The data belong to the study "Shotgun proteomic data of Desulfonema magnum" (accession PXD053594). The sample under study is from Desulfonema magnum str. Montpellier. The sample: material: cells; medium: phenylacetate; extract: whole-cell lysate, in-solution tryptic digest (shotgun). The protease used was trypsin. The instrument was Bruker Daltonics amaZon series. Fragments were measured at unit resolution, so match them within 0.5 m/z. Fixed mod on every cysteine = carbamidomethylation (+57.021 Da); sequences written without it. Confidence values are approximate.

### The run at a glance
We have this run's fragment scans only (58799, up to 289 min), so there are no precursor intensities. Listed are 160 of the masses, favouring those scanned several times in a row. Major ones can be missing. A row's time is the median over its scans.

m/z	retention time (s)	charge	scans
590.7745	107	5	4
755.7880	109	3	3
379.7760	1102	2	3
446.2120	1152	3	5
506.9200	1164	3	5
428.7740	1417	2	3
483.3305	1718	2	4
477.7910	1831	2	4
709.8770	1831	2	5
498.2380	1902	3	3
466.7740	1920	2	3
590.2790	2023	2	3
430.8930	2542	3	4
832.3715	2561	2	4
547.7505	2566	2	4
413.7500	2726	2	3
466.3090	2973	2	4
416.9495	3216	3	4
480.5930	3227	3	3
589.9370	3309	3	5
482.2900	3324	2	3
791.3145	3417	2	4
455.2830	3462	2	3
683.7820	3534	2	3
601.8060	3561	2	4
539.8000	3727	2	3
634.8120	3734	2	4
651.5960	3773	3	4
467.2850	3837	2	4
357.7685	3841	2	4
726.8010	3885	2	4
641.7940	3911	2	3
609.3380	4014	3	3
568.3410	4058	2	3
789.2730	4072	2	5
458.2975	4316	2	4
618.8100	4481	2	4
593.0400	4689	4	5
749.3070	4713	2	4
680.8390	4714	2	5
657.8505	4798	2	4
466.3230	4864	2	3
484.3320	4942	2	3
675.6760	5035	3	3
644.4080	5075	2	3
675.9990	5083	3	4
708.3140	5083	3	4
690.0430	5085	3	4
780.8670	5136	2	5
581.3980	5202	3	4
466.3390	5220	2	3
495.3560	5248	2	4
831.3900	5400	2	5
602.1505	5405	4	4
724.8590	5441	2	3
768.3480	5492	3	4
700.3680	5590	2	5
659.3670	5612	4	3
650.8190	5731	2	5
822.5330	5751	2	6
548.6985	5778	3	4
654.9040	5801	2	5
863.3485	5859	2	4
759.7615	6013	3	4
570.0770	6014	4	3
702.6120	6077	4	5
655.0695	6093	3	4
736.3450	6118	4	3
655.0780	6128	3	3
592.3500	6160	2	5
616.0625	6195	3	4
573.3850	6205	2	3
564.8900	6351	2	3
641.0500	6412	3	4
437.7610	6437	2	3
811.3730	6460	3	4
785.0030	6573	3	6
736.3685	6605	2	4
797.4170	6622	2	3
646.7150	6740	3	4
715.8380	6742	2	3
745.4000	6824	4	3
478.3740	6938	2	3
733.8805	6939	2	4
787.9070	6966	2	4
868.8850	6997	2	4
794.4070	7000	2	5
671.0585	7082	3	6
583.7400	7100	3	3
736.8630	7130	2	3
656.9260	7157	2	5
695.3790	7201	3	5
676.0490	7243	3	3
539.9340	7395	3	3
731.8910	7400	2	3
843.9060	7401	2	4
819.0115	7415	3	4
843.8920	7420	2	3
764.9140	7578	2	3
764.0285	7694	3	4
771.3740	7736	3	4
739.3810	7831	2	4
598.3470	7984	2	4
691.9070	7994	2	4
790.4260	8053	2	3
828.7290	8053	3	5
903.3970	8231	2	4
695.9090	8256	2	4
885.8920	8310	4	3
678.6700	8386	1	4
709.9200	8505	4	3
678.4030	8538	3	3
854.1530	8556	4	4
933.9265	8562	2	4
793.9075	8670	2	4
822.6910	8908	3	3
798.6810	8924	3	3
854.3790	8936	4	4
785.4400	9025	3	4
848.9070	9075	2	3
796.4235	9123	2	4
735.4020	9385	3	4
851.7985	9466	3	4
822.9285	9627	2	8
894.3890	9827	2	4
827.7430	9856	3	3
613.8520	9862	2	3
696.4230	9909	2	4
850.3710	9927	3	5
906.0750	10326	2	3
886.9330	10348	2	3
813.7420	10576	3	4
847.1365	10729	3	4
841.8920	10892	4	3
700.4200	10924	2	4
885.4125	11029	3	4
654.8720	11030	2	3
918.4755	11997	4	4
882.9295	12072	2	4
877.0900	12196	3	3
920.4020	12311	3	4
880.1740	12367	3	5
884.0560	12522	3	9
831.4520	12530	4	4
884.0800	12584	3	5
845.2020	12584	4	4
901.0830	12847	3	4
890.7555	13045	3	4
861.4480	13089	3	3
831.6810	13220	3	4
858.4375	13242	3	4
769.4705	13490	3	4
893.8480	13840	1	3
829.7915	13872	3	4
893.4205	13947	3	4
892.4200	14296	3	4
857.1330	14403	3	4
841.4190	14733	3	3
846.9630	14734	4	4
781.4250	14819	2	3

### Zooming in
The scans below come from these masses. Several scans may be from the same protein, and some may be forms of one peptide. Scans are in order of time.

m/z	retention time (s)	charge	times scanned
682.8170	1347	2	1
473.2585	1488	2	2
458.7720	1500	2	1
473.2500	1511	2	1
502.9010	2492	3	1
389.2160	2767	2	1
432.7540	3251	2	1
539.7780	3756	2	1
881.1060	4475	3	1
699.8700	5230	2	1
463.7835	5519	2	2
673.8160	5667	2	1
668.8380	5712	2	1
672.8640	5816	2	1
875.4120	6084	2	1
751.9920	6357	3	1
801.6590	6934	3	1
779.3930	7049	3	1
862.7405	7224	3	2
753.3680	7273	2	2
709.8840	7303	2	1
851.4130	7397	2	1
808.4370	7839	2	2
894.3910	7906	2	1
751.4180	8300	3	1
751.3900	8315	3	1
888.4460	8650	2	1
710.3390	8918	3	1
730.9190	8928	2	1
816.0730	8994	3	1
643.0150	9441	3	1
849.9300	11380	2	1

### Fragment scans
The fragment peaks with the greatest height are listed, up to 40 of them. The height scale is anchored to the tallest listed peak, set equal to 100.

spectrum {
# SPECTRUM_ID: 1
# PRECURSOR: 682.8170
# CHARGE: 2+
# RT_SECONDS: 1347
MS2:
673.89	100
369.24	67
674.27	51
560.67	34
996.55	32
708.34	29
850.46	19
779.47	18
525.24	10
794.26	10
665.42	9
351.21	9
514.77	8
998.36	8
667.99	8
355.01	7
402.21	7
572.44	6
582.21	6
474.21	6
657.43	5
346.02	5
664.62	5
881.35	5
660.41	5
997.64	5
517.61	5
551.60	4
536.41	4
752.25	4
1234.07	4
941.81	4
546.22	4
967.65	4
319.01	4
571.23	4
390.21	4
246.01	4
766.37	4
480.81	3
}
Peak annotations: 369.24: y3 +HGR | 571.23: y5 +SD | 708.34: y6 +H | 779.47: y7 +A | 390.21: y7²⁺ | 850.46: y8 +A | 525.24: y11²⁺ +AGA | 560.67: y12²⁺ +A | 657.43: b8 | 794.26: b9 +H | 881.35: b10 +S | 996.55: b11 +D | 351.21: y3-H2O | 766.37: a9 | 673.89: p-H2O²⁺ | 997.64: b11 isotope
Putative peptide: MIAAGAAAHSDHGR (very strong)
From: Carbon monoxide dehydrogenase (cooS, A0A975GQA3)

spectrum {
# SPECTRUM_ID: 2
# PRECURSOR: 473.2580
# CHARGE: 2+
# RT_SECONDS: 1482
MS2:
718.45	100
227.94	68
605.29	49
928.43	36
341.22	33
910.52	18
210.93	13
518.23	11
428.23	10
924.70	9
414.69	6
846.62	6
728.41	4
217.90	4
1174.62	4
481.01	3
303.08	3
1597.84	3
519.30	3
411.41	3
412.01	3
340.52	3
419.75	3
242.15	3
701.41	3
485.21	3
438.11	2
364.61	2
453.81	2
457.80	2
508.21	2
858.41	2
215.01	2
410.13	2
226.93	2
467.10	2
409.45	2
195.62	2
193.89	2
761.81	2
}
Peak annotations: 217.90: y2 +AK | 518.23: y6 | 605.29: y7 +S | 303.08: y7²⁺ | 718.45: y8 +I | 846.62: y9 +Q | 227.94: b2 +VQ | 341.22: b3 +I | 428.23: b4 +S | 485.21: b5 +G | 728.41: b8 +GGE | 701.41: y8-NH3 | 414.69: y9-H2O²⁺ | 210.93: b2-NH3 | 410.13: b4-H2O | 411.41: b4-NH3 | 519.30: y6 isotope
Putative peptide: VQISGGGEAK (very strong)
From: Cadherin domain-containing protein, DUF4347 (dnm_038860, A0A975BLU0)

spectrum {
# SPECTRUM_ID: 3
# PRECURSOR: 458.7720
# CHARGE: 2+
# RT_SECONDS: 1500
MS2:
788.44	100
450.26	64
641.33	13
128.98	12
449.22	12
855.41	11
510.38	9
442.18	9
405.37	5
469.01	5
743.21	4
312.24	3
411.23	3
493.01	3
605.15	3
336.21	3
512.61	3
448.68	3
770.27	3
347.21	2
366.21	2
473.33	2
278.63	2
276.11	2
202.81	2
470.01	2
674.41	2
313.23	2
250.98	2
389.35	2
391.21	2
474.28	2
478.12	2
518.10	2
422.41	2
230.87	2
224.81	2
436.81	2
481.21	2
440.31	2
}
Peak annotations: 312.24: y2 +HR | 411.23: y3 +V | 510.38: y4 +V | 641.33: y5 +M | 788.44: y6 +F | 276.11: b2 +KF
Putative peptide: KFMVVHR (strong)
From: DUF4242 (dnm_073450, A0A975BTC4)

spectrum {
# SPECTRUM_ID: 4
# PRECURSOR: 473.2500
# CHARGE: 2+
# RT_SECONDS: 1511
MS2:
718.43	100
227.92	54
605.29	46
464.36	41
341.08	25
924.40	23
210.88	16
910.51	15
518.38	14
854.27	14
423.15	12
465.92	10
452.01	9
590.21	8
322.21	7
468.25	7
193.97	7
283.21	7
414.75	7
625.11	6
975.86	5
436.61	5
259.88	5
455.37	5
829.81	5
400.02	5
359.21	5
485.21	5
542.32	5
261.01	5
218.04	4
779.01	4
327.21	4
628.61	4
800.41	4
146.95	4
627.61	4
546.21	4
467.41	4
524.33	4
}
The same precursor as scan 2 and at about the same time. Recurring here: that scan's b2, b3, b5, y2, y6, y7 and y8.
Peak annotations: 146.95: y1 +K | 218.04: y2 +A | 518.38: y6 | 259.88: y6²⁺ | 605.29: y7 +S | 718.43: y8 +I | 227.92: b2 +VQ | 341.08: b3 +I | 485.21: b5 +SG | 542.32: b6 +G | 210.88: b2-NH3 | 467.41: b5-H2O | 468.25: b5-NH3 | 524.33: b6-H2O | 464.36: p-H2O²⁺
Putative peptide: VQISGGGEAK (very strong)
From: Cadherin domain-containing protein, DUF4347 (dnm_038860, A0A975BLU0)

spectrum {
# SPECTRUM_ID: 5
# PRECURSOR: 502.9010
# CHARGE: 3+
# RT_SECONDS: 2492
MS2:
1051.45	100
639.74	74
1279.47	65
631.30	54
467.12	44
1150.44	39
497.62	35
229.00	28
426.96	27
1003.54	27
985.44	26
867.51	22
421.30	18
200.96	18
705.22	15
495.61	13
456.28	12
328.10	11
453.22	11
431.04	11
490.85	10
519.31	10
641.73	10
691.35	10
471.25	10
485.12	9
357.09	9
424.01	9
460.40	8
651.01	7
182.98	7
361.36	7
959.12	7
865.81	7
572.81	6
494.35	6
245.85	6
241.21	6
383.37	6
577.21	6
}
Peak annotations: 497.62: y9²⁺ | 1051.45: y10 +G | 1150.44: y11 +V | 639.74: y12²⁺ +Q | 426.96: y12³⁺ | 229.00: b2 +VE | 357.09: b3 +Q | 456.28: b4 +V | 460.40: y8-H2O²⁺ | 200.96: a2
Putative peptide: VEQVGGAACHMGYK (strong)
From: Phosphoribosyl-AMP cyclohydrolase (hisI, A0A975BN82)

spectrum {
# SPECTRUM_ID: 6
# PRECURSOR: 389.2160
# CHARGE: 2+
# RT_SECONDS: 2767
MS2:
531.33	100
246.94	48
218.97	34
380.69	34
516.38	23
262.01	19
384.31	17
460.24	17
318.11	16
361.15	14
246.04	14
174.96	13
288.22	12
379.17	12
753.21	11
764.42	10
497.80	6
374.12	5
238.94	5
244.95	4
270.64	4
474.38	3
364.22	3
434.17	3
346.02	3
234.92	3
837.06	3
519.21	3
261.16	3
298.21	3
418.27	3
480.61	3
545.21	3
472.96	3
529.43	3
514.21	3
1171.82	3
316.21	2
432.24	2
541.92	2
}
Peak annotations: 174.96: y1 +R | 246.04: y2 +A | 361.15: y3 +D | 460.24: y4 +V | 531.33: y5 +A | 246.94: b2 +VF | 318.11: b3 +A | 218.97: a2
Putative peptide: VFAVDAR (moderate)
From: CoA-binding domain-containing protein (dnm_025880, A0A975GMD4), if the peptide is right

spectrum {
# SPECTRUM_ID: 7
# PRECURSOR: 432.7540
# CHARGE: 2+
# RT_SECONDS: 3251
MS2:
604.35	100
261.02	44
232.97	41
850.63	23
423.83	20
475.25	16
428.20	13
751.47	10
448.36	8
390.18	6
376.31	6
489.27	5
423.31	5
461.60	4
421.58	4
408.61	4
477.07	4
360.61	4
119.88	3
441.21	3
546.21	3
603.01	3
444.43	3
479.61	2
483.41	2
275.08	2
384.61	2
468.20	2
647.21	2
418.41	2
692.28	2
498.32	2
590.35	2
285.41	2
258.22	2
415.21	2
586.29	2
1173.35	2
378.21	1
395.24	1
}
Peak annotations: 275.08: y3 +GAK | 475.25: y5 +VT | 604.35: y6 +E | 751.47: y7 +F | 261.02: b2 +IF | 390.18: b3 +E | 489.27: b4 +V | 590.35: b5 +T | 647.21: b6 +G | 586.29: y6-H2O | 232.97: a2 | 423.83: p-H2O²⁺
Putative peptide: IFEVTGAK (very strong)
From: alcohol dehydrogenase (had, A0A975GQ62)

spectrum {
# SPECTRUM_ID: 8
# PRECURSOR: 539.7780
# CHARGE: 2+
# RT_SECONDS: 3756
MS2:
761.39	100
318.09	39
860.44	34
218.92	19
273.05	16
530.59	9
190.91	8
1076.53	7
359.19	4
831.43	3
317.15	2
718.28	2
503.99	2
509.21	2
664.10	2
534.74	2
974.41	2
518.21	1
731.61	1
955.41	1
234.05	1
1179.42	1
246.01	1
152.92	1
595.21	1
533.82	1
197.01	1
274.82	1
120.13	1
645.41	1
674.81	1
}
Peak annotations: 234.05: y2 +SK | 761.39: y7 | 860.44: y8 +V | 503.99: y9²⁺ +F | 218.92: b2 +AF | 318.09: b3 +V | 190.91: a2 | 530.59: p-H2O²⁺
Putative peptide: AFVPSVDESK (very strong)
From: 4Fe-4S dicluster domain-containing protein (dnm_034240, A0A975BKX1)

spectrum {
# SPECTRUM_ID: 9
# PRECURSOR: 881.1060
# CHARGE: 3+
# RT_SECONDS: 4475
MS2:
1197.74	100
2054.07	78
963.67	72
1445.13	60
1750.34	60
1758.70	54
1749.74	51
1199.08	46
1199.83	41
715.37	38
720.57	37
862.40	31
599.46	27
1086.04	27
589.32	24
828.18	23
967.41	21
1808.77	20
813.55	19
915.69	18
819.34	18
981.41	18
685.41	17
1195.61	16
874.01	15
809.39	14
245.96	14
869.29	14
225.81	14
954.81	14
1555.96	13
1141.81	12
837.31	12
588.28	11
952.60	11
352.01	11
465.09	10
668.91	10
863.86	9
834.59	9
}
Peak annotations: 715.37: y6 | 915.69: y8 +SI | 1197.74: y11 +PNA | 720.57: y13²⁺ +KD | 1555.96: y14 +D | 2054.07: y19 | 685.41: y19³⁺ | 588.28: b6 | 863.86: b17²⁺ | 963.67: b19²⁺ +SI | 1199.08: b23²⁺ | 245.96: y4²⁺ or y2 | 819.34: y23³⁺ or b16-H2O²⁺
Putative peptide: VSTNADGSIKIDKDPNASIPQEDVK (strong)
From: Cadherin domain-containing protein, DUF4347 (dnm_038860, A0A975BLU0)

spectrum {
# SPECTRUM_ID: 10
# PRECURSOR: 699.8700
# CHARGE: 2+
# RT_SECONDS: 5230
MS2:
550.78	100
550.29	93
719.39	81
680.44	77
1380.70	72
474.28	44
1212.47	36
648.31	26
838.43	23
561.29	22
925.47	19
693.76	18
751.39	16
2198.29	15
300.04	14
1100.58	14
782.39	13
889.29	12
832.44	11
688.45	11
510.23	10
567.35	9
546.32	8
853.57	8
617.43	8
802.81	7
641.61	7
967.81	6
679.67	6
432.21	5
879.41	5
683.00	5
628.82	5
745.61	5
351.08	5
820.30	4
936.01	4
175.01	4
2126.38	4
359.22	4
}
Peak annotations: 474.28: y4 | 561.29: y5 +S | 648.31: y6 +S | 719.39: y7 +A | 832.44: y8 +I | 889.29: y9 +G | 550.78: y11²⁺ +PI | 1212.47: y12 +I | 300.04: b3 +GEI | 510.23: b5 +PI | 567.35: b6 +G | 680.44: b7 +I | 751.39: b8 +A | 838.43: b9 +S | 925.47: b10 +S | 359.22: y3-H2O | 351.08: y7-H2O²⁺ | 820.30: b9-H2O
Putative peptide: GEIPIGIASSPTEK (very strong)
From: Dihydroorotate dehydrogenase B (NAD(+)), electron transfer subunit (pyrK1, A0A975GSU8)

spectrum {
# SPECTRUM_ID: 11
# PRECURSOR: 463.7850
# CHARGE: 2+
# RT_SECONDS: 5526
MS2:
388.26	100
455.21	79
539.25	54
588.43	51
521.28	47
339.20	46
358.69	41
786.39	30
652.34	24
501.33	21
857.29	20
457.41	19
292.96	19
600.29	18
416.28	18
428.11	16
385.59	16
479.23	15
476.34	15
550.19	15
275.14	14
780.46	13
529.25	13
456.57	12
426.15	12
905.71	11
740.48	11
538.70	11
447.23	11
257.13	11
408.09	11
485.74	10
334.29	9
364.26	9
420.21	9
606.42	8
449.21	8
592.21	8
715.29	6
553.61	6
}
Peak annotations: 275.14: y2 +KK | 388.26: y3 +I | 501.33: y4 +I | 588.43: y5 +S | 339.20: b3 +NSH | 426.15: b4 +S | 539.25: b5 +I | 652.34: b6 +I | 780.46: b7 +K | 257.13: y2-H2O | 408.09: b4-H2O | 521.28: b5-H2O
Putative peptide: NSHSIIKK (very strong)
From: DUF4258 (dnm_057960, A0A975BR80)

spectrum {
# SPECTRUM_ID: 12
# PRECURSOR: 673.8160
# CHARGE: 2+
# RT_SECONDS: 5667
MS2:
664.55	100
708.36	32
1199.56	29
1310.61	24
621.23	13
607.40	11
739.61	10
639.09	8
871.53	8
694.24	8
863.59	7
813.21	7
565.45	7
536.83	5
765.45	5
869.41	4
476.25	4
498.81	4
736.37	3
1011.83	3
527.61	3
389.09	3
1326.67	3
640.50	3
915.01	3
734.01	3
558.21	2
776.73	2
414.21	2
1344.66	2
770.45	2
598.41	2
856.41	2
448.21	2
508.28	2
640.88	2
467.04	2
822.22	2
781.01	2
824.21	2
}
Peak annotations: 607.40: y5 | 708.36: y6 +T | 871.53: y7 +Y | 536.83: y9²⁺ +NS | 389.09: b3 +(-17.03)-QYN | 476.25: b4 +S | 639.09: b5 +Y | 621.23: b5-H2O | 824.21: b7-NH3 | 448.21: a4 | 664.55: p-H2O²⁺
Putative peptide: (-17.03)-QYNSYTTEMVK (very strong)
From: 6-oxocyclohex-1-ene-1-carbonyl-CoA hydratase (oah, A0A975BRH0)

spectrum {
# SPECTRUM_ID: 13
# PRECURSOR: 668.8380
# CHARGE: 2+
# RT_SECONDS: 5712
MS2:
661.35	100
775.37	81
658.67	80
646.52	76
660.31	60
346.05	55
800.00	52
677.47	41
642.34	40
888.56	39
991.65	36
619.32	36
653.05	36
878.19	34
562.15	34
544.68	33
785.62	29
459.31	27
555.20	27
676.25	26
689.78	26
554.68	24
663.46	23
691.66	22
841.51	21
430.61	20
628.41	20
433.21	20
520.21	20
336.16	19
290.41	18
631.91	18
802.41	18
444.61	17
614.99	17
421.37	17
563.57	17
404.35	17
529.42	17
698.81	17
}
Peak annotations: 346.05: y3 +GNR | 459.31: y4 +I | 619.32: y5 +C | 676.25: y6 +G | 775.37: y7 +V | 888.56: y8 +L | 554.68: y10²⁺ +GY | 562.15: b5 | 661.35: b6 +V | 991.65: b9 +GCI
Putative peptide: IDGYLVGCIGNR (very strong)
From: Glutaconyl-CoA decarboxylase, subunit alpha (gcdA, A0A975BV09)

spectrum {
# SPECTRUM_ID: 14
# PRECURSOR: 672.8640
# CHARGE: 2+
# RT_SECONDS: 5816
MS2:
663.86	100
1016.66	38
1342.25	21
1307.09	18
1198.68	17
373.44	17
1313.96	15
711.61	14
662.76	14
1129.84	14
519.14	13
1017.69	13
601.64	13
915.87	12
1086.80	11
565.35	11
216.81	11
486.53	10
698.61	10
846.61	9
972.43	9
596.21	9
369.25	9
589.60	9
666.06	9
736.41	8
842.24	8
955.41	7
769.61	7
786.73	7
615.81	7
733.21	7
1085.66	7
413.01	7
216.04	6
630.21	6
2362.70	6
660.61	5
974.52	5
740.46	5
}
Peak annotations: 373.44: y3 +LLK | 486.53: y4 +L | 786.73: y7 +DGQ | 915.87: y8 +E | 1016.66: y9 +T | 1129.84: y10 +I | 565.35: y10²⁺ | 615.81: y11²⁺ +T | 216.04: b2 +NT | 972.43: b9 | 1085.66: b10 +L | 1198.68: b11 +L | 769.61: y7-NH3 | 955.41: b9-NH3 | 663.86: p-H2O²⁺ | 1017.69: y9 isotope
Putative peptide: NTITEDGQLLLK (very strong)
From: Carbon monoxide dehydrogenase (cooS, A0A975GQA3)

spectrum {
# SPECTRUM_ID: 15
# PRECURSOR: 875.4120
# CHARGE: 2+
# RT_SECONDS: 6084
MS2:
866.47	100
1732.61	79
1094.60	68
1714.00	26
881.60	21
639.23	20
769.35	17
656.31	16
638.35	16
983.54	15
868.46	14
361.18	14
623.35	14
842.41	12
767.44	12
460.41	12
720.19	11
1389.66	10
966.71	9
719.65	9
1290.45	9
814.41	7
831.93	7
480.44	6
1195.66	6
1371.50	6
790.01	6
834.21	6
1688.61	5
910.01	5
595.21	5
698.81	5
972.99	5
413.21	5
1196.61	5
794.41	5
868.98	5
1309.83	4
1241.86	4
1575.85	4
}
Peak annotations: 361.18: y2 +WR | 460.41: y3 +V | 623.35: y4 +Y | 767.44: y6 +GS | 1094.60: y9 +PDD | 1195.66: y10 +T | 1309.83: y11 +N | 720.19: y12²⁺ +E | 769.35: y13²⁺ +V | 656.31: b6 | 868.46: b8 +PD | 983.54: b9 +D | 1290.45: b12 +GSY | 1389.66: b13 +V | 1575.85: b14 +W | 638.35: b6-H2O | 639.23: b6-NH3 | 1371.50: b13-H2O | 413.21: a4 | 866.47: p-H2O²⁺ | 1196.61: y10 isotope
Putative peptide: VIVENTPDDGSYVWR (very strong)
From: DUF1566 (dnm_003280, A0A975BEP1)

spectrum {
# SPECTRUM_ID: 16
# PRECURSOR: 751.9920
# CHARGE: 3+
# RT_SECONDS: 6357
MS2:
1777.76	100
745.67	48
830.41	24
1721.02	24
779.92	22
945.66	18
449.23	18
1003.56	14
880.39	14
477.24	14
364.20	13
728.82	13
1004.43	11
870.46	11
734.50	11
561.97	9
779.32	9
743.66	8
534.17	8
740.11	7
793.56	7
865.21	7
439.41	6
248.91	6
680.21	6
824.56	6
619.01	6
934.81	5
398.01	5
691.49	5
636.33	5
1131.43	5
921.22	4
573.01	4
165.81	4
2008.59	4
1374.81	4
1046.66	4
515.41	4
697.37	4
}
Peak annotations: 824.56: y6 | 561.97: y9²⁺ +IEG | 728.82: y12²⁺ +SVF | 779.32: y13²⁺ +T | 1721.02: y14 +Y | 1777.76: y15 +G | 945.66: y16²⁺ +I | 1003.56: y17²⁺ +D | 248.91: b2 +(-17.03)-QH | 364.20: b3 +D | 477.24: b4 +I | 534.17: b5 +G | 697.37: b6 +Y | 1131.43: b10 | 880.39: y15-H2O²⁺ | 680.21: b6-NH3 | 449.23: a4 | 745.67: p-H2O³⁺
Putative peptide: (-17.03)-QHDIGYTSVFIEGEKECMK (very strong)
From: FAD dependent oxidoreductase (dnm_029080, A0A975BKN5)

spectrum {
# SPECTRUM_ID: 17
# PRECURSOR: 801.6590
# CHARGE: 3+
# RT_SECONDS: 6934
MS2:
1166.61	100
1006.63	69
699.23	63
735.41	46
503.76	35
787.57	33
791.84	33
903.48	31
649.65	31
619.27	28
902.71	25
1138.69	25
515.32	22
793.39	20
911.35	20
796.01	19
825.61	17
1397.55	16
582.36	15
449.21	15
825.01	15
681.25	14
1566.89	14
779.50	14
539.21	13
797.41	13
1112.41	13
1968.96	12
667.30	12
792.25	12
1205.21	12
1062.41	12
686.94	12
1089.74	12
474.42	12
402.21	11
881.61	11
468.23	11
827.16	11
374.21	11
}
Peak annotations: 582.36: y4 | 1006.63: y8 | 503.76: y8²⁺ | 1166.61: y9 +C | 619.27: b10²⁺ | 1397.55: b11 +C | 699.23: b11²⁺ | 797.41: b13²⁺ +PV | 911.35: b15²⁺ +EV | 1968.96: b16 +F | 793.39: y6-NH3 | 902.71: b15-H2O²⁺ | 796.01: p-H2O³⁺
Putative peptide: CKGCEECVDVCPVEVFEMR (strong)
From: 4Fe-4S dicluster domain-containing protein (dnm_034240, A0A975BKX1)

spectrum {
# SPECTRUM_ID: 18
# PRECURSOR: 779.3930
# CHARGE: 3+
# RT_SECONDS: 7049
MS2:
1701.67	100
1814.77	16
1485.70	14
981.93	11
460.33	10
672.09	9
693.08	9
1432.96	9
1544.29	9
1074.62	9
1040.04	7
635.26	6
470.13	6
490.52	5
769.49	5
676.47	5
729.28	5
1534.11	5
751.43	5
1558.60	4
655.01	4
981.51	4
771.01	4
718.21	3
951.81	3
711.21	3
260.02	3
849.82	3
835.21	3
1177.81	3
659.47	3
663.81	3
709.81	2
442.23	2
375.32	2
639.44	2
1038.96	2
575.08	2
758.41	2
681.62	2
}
Peak annotations: 729.28: y12²⁺ | 1701.67: y14 +PF | 1814.77: y15 +I | 981.93: y16²⁺ +F | 1038.96: y17²⁺ +D | 693.08: y17³⁺ | 1074.62: y18²⁺ +A | 260.02: b3 +GMA | 635.26: b6 +DFI | 672.09: y11²⁺ or y5-H2O
Putative peptide: GMADFIPFDQIDKAPEEKER (strong)
From: Elongation factor Tu (tuf, A0A975BGK9)

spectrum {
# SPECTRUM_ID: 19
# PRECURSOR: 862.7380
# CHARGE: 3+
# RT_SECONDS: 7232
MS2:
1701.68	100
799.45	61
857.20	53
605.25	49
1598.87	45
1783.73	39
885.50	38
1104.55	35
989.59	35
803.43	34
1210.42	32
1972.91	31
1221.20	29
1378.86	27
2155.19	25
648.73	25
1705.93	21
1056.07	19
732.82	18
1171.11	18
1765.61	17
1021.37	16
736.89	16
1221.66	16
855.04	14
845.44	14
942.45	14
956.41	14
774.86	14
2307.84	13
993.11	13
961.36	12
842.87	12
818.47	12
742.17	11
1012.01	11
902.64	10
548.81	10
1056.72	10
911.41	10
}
Peak annotations: 803.43: y6 | 902.64: y7 +V | 989.59: y8 +S | 1104.55: y9 +D | 1701.68: y14 | 1972.91: y16 +RD | 885.50: b7 | 548.81: b9²⁺ +PN | 605.25: b10²⁺ +I | 648.73: b11²⁺ +S | 742.17: b12²⁺ +W | 799.45: b13²⁺ +D | 842.87: b14²⁺ +S | 1783.73: b15 +V | 956.41: b16²⁺ +Q | 1021.37: b17²⁺ +E | 2155.19: b18 +N | 1171.11: b19²⁺ +W | 736.89: y12-H2O²⁺ | 732.82: b12-H2O²⁺ | 1012.01: b17-H2O²⁺ | 857.20: p-H2O³⁺
Putative peptide: FMVVHRDPNISWDSVQENWVK (very strong)
From: DUF4242 (dnm_073450, A0A975BTC4)

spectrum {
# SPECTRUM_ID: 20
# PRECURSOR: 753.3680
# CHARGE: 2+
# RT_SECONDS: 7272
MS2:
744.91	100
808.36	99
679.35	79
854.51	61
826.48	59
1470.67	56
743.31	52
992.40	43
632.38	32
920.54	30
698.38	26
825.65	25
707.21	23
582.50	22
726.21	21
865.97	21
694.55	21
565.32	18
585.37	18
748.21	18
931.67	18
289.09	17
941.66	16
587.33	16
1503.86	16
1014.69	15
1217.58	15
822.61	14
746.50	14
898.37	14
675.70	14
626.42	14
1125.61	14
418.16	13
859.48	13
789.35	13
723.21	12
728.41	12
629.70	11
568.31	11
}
Peak annotations: 289.09: y2 +NR | 418.16: y3 +E | 565.32: y4 +F | 679.35: y5 +N | 808.36: y6 +E | 992.40: y8 +AI | 632.38: y11²⁺ +VTA | 585.37: b6 | 698.38: b7 +I | 941.66: b9 +EN | 1217.58: b11 +FE
Putative peptide: ELVTAAIENFENR (very strong)
From: Carbon monoxide dehydrogenase (cooS, A0A975GQA3)

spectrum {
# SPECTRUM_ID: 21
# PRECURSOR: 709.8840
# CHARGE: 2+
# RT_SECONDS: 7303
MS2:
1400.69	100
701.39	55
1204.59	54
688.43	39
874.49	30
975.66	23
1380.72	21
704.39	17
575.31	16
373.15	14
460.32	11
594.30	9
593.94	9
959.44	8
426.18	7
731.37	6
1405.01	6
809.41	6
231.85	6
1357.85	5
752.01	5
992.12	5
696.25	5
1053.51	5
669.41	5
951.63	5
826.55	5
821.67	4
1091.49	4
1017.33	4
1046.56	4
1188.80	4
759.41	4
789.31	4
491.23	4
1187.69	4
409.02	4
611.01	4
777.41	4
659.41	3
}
Peak annotations: 460.32: y4 | 575.31: y5 +D | 688.43: y6 +I | 874.49: y7 +W | 975.66: y8 +T | 1204.59: y11 +GTA | 659.41: y12²⁺ +I | 373.15: b4 | 731.37: b7 +ATW | 959.44: b9 +ID | 1187.69: b11 +DL | 593.94: y11-H2O²⁺ | 426.18: b5-H2O | 826.55: b8-H2O
Putative peptide: TIGTATWIDDLGR (very strong)
From: Cadherin domain-containing protein, DUF4347 (dnm_038860, A0A975BLU0)

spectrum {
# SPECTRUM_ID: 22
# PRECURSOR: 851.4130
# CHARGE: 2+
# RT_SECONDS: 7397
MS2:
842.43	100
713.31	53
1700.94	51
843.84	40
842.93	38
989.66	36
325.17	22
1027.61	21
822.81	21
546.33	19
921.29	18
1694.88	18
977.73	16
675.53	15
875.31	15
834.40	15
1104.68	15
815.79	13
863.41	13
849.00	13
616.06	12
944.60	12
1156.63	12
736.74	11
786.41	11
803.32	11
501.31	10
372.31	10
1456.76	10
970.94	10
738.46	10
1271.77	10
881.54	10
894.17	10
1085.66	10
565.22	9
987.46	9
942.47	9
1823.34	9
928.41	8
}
Peak annotations: 546.33: y4 | 675.53: y5 +E | 989.66: y8 +SVQ | 1104.68: y9 +D | 325.17: b3 +PNI | 713.31: b6 +SWD | 1027.61: b9 +SVQ | 1156.63: b10 +E | 1456.76: b12 +NW | 786.41: y6-NH3 | 881.54: b8-H2O | 803.32: y6 or y13²⁺ | 842.43: p-H2O²⁺
Putative peptide: PNISWDSVQENWVK (very strong)
From: DUF4242 (dnm_073450, A0A975BTC4)

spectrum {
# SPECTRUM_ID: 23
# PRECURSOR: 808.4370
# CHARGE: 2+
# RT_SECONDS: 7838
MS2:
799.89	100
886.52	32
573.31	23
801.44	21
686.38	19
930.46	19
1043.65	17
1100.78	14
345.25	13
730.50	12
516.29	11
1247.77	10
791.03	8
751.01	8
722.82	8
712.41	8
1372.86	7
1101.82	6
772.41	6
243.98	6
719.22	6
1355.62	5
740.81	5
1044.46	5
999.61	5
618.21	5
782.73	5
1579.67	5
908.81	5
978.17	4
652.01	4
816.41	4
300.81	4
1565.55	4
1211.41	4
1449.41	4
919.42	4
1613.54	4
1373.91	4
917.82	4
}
Peak annotations: 345.25: y3 +TPK | 573.31: y5 +NN | 686.38: y6 +L | 886.52: y8 +AE | 999.61: y9 +L | 1100.78: y10 +T | 1247.77: y11 +F | 722.82: y13²⁺ +PV | 751.01: y14²⁺ +G | 516.29: b5 | 730.50: b7 +TL | 801.44: b8 +A | 930.46: b9 +E | 1043.65: b10 +L | 1372.86: b13 +NNT | 712.41: b7-H2O | 1355.62: b13-NH3 | 799.89: p-H2O²⁺ | 1044.46: b10 isotope | 1101.82: y10 isotope | 1373.91: b13 isotope
Putative peptide: DGPVFTLAELNNTPK (very strong)
From: Dihydroorotate dehydrogenase B (NAD(+)), electron transfer subunit (pyrK1, A0A975GSU8)

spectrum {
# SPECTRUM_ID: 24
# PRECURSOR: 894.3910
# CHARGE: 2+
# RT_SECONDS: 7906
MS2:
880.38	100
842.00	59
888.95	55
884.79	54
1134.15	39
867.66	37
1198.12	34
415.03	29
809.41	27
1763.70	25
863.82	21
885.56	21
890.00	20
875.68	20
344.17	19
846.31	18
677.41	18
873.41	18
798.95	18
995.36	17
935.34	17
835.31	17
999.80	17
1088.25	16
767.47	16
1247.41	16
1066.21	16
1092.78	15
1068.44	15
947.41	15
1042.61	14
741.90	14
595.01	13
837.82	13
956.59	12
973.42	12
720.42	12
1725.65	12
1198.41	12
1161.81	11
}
Peak annotations: 767.47: y7 | 880.38: y8 +L | 995.36: y9 +D | 741.90: y14-H2O²⁺
Putative peptide: WTTAADFDLAAAYEDK (strong)
From: Uncharacterized protein (dnm_008810, A0A975BGH7)

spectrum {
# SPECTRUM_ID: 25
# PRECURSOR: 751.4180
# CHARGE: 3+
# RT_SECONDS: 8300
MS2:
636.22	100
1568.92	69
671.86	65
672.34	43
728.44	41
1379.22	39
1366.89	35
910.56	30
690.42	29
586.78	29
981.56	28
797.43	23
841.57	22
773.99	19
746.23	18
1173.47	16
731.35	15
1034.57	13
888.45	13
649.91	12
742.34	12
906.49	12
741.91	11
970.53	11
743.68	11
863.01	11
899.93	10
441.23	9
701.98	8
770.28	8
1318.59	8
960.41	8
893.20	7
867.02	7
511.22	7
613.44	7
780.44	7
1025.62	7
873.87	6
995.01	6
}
Peak annotations: 613.44: y5 | 586.78: y12²⁺ | 636.22: y13²⁺ +V | 671.86: y14²⁺ +A | 728.44: y15²⁺ +L | 1568.92: y16 +I | 841.57: y17²⁺ +L | 970.53: y19²⁺ +EE | 1034.57: y20²⁺ +Q | 797.43: b7 | 910.56: b8 +L | 981.56: b9 +A | 441.23: y3-H2O | 1025.62: y20-H2O²⁺ | 780.44: b7-NH3 | 888.45: b19-H2O²⁺
Putative peptide: ALQEELILAVPGSGFGGPGHFR (strong)
From: Aminotransferase (aspC, A0A975BNU9)

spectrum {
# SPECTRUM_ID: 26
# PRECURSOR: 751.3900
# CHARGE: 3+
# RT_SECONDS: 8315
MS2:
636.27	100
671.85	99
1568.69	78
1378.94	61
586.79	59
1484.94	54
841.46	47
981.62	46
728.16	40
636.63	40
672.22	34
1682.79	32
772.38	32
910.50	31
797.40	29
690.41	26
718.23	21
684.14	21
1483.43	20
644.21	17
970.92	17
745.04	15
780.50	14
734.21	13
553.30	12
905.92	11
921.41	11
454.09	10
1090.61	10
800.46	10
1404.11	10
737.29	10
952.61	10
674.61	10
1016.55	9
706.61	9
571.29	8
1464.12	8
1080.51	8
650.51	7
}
The same precursor as scan 25 and at about the same time. The peaks in common include scan 25's b8, b9, y12²⁺, y13²⁺, y14²⁺, y16, y17²⁺ and y19²⁺.
Peak annotations: 586.79: y12²⁺ | 636.27: y13²⁺ +V | 671.85: y14²⁺ +A | 1568.69: y16 +IL | 841.46: y17²⁺ +L | 905.92: y18²⁺ +E | 970.92: y19²⁺ +E | 571.29: b5 | 797.40: b7 +LI | 910.50: b8 +L | 981.62: b9 +A | 1080.51: b10 +V | 1378.94: b14 | 553.30: b5-H2O | 780.50: b7-NH3 | 684.14: b6 or y20-H2O³⁺ | 728.16: y15²⁺ or y21³⁺
Putative peptide: ALQEELILAVPGSGFGGPGHFR (strong)
From: Aminotransferase (aspC, A0A975BNU9)

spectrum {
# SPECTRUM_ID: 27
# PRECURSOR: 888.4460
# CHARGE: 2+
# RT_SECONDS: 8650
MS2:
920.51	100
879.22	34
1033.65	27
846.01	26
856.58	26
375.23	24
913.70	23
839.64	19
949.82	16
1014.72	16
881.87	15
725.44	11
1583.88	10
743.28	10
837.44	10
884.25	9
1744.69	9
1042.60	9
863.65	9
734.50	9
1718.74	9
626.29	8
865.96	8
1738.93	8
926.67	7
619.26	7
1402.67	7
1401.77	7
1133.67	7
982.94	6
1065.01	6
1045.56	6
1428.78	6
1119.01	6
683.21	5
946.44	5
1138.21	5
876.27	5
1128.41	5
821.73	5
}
Peak annotations: 375.23: y3 +SIR | 619.26: y5 +ML | 734.50: y6 +D | 863.65: y7 +E | 920.51: y8 +G | 1033.65: y9 +I | 856.58: b8 | 913.70: b9 +G | 1042.60: b10 +E | 1401.77: b13 +DML | 626.29: b6-H2O | 725.44: b7-H2O | 839.64: b8-NH3 | 1583.88: b15-H2O | 1014.72: a10 | 879.22: p-H2O²⁺ | 1402.67: b13 isotope
Putative peptide: ITNDSLVIGEDMLSIR (strong)
From: Cadherin domain-containing protein, DUF4347 (dnm_038860, A0A975BLU0)

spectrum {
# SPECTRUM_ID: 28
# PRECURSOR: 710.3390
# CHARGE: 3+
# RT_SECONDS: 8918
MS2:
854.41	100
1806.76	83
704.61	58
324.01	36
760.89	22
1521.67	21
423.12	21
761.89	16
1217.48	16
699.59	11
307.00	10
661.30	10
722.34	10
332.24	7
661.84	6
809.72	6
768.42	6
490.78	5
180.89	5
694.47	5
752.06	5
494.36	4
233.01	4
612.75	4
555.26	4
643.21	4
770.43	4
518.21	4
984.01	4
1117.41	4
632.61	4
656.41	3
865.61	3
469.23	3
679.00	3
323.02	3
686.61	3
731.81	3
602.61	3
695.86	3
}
Peak annotations: 494.36: y4 | 555.26: y9²⁺ | 612.75: y10²⁺ +D | 661.30: y11²⁺ +P | 760.89: y13²⁺ +LS | 854.41: y14²⁺ +W | 324.01: b2 +YC | 423.12: b3 +V | 722.34: b5 +WL | 752.06: y13-H2O²⁺ | 307.00: b2-NH3 | 694.47: a5
Putative peptide: YCVWLSPDEDKLESIFK (very strong)
From: DUF4242 (dnm_073450, A0A975BTC4)

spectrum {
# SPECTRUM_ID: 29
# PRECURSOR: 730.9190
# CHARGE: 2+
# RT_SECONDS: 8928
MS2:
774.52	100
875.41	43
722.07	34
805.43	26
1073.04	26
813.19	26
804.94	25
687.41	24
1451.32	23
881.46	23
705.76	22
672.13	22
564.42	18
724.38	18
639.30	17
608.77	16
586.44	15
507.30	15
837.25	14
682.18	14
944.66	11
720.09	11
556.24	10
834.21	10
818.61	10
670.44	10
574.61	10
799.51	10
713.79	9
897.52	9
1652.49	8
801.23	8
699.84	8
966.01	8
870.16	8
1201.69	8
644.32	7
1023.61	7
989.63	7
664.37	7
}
Peak annotations: 507.30: y4 | 564.42: y5 +G | 774.52: y7 +PI | 875.41: y8 +T | 586.44: b5 | 687.41: b6 +T | 897.52: b8 +PI | 722.07: p-H2O²⁺
Putative peptide: IMDLLTPIGFGQR (strong)
From: Transcription termination factor Rho (rho, A0A975BNJ8)

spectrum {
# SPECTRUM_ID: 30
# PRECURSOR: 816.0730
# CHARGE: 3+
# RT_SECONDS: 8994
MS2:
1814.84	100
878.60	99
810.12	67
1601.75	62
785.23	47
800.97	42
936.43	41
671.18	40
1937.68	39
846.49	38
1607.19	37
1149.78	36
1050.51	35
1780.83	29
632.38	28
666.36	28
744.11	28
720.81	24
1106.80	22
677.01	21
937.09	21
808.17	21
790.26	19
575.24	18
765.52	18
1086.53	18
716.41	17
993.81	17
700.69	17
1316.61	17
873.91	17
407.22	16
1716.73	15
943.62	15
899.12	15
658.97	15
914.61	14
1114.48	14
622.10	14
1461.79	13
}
Peak annotations: 575.24: y5 | 632.38: y6 +G | 846.49: y8 +DV | 1780.83: y16 | 666.36: b6 | 622.10: b10²⁺ | 744.11: b13²⁺ +TSG | 800.97: b14²⁺ +I | 1814.84: b16 +DV | 936.43: b17²⁺ +G | 993.81: b18²⁺ +D | 1050.51: b19²⁺ +I | 899.12: b16-H2O²⁺ | 1086.53: b20²⁺ or y11-NH3 | 810.12: p-H2O³⁺
Putative peptide: DRVPVVWFQDTSGIDVGDIAEK (strong)
From: Glutaconyl-CoA decarboxylase, subunit alpha (gcdA, A0A975BV09)

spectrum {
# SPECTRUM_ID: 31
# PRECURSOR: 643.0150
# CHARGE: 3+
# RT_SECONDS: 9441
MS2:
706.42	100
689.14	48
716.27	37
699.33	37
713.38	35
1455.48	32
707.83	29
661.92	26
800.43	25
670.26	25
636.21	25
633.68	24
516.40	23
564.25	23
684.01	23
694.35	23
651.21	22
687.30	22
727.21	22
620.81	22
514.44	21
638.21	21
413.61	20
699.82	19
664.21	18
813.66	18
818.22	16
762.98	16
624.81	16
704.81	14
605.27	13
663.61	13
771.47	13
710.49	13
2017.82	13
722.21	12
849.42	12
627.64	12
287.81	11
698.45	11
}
Peak annotations: 514.44: y4 | 627.64: y5 +I | 698.45: y6 +A | 564.25: y10²⁺ | 620.81: y11²⁺ +I | 706.42: y13²⁺ +GD | 516.40: b5 | 651.21: b13²⁺ | 707.83: b14²⁺ +I | 670.26: b7-H2O | 762.98: y14²⁺ or b15-H2O²⁺
Putative peptide: AAEMIGDIGELEAIEPLR (strong)
From: Zinc ribbon domain-containing protein (dnm_011000, A0A975BGP6)

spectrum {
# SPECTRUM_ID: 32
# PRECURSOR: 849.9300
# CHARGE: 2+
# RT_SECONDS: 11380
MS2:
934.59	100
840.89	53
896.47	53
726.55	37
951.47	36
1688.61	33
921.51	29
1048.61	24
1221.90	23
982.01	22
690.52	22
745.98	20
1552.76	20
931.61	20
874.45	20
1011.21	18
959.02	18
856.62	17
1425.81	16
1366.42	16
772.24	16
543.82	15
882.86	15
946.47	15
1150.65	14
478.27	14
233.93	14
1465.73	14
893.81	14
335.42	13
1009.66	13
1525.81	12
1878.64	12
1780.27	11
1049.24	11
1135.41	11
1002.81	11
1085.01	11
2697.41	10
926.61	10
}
Peak annotations: 233.93: y2 +SK | 690.52: y6 | 934.59: y8 +ML | 1221.90: y11 +SEA | 745.98: y14²⁺ +GVL | 478.27: b5 | 896.47: b9 | 1009.66: b10 +L | 1366.42: b13 +DEL | 1465.73: b14 +V | 1552.76: b15 +S | 840.89: p-H2O²⁺
Putative peptide: (-17.03)-QPGVLSEAMLDELVSK (very strong)
From: Thioredoxin family protein (dnm_065550, A0A975GR18)

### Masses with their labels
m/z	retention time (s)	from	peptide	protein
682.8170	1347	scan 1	MIAAGAAAHSDHGR	cooS
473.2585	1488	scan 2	VQISGGGEAK	Cadherin domain-containing protein, DUF4347 (A0A975BLU0)
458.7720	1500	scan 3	KFMVVHR	DUF4242 (A0A975BTC4)
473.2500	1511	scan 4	VQISGGGEAK	Cadherin domain-containing protein, DUF4347 (A0A975BLU0)
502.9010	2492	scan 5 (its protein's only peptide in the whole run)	VEQVGGAACHMGYK	hisI (rests on one peptide)
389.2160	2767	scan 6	VFAVDAR (uncertain)	CoA-binding domain-containing protein (A0A975GMD4), if the peptide is right
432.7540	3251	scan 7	IFEVTGAK	had
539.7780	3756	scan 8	AFVPSVDESK	4Fe-4S dicluster domain-containing protein (A0A975BKX1)
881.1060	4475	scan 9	VSTNADGSIKIDKDPNASIPQEDVK	Cadherin domain-containing protein, DUF4347 (A0A975BLU0)
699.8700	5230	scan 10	GEIPIGIASSPTEK	pyrK1
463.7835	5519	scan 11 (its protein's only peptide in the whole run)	NSHSIIKK	DUF4258 (A0A975BR80) (rests on one peptide)
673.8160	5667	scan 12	(-17.03)-QYNSYTTEMVK	oah
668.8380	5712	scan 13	IDGYLVGCIGNR	gcdA
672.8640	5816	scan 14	NTITEDGQLLLK	cooS
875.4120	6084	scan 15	VIVENTPDDGSYVWR	DUF1566 (A0A975BEP1)
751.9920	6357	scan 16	(-17.03)-QHDIGYTSVFIEGEKECMK	FAD dependent oxidoreductase (A0A975BKN5)
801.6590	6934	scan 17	CKGCEECVDVCPVEVFEMR	4Fe-4S dicluster domain-containing protein (A0A975BKX1)
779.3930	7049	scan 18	GMADFIPFDQIDKAPEEKER	tuf
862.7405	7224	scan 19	FMVVHRDPNISWDSVQENWVK	DUF4242 (A0A975BTC4)
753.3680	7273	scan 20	ELVTAAIENFENR	cooS
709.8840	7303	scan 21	TIGTATWIDDLGR	Cadherin domain-containing protein, DUF4347 (A0A975BLU0)
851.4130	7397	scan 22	PNISWDSVQENWVK	DUF4242 (A0A975BTC4)
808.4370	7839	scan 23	DGPVFTLAELNNTPK	pyrK1
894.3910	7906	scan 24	WTTAADFDLAAAYEDK	Uncharacterized protein (A0A975BGH7)
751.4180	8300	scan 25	ALQEELILAVPGSGFGGPGHFR	aspC
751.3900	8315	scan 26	ALQEELILAVPGSGFGGPGHFR	aspC
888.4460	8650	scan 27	ITNDSLVIGEDMLSIR	Cadherin domain-containing protein, DUF4347 (A0A975BLU0)
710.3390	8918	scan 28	YCVWLSPDEDKLESIFK	DUF4242 (A0A975BTC4)
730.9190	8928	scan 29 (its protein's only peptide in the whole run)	IMDLLTPIGFGQR	rho (rests on one peptide)
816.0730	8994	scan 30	DRVPVVWFQDTSGIDVGDIAEK	gcdA
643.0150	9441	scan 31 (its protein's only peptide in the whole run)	AAEMIGDIGELEAIEPLR	Zinc ribbon domain-containing protein (A0A975BGP6) (rests on one peptide)
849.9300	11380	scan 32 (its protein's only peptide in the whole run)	(-17.03)-QPGVLSEAMLDELVSK	Thioredoxin family protein (A0A975GR18) (rests on one peptide)

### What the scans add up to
- Scans 1, 14 and 20: 3 peptides of Carbon monoxide dehydrogenase (cooS, A0A975GQA3). These scans cover residues 8-19, 86-99 and 380-392 of its 626 residues.
- Scans 2, 4, 9, 21 and 27: 4 peptides of Cadherin domain-containing protein, DUF4347 (dnm_038860, A0A975BLU0). These scans cover residues 413-437, 1161-1176, 4410-4419 and 5428-5440 of its 6794 residues.
- Scans 3, 19, 22 and 28: 4 peptides of DUF4242 (dnm_073450, A0A975BTC4). These scans cover residues 6-27 and 49-65 of its 104 residues.
- Scans 8 and 17: 2 peptides of 4Fe-4S dicluster domain-containing protein (dnm_034240, A0A975BKX1). These scans cover residues 2-30 of its 62 residues.
- Scans 10 and 23: 2 peptides of Dihydroorotate dehydrogenase B (NAD(+)), electron transfer subunit (pyrK1, A0A975GSU8). These scans cover residues 56-69 and 265-279 of its 281 residues.
- Scans 13 and 30: 2 peptides of Glutaconyl-CoA decarboxylase, subunit alpha (gcdA, A0A975BV09). These scans cover residues 352-363 and 402-423 of its 577 residues.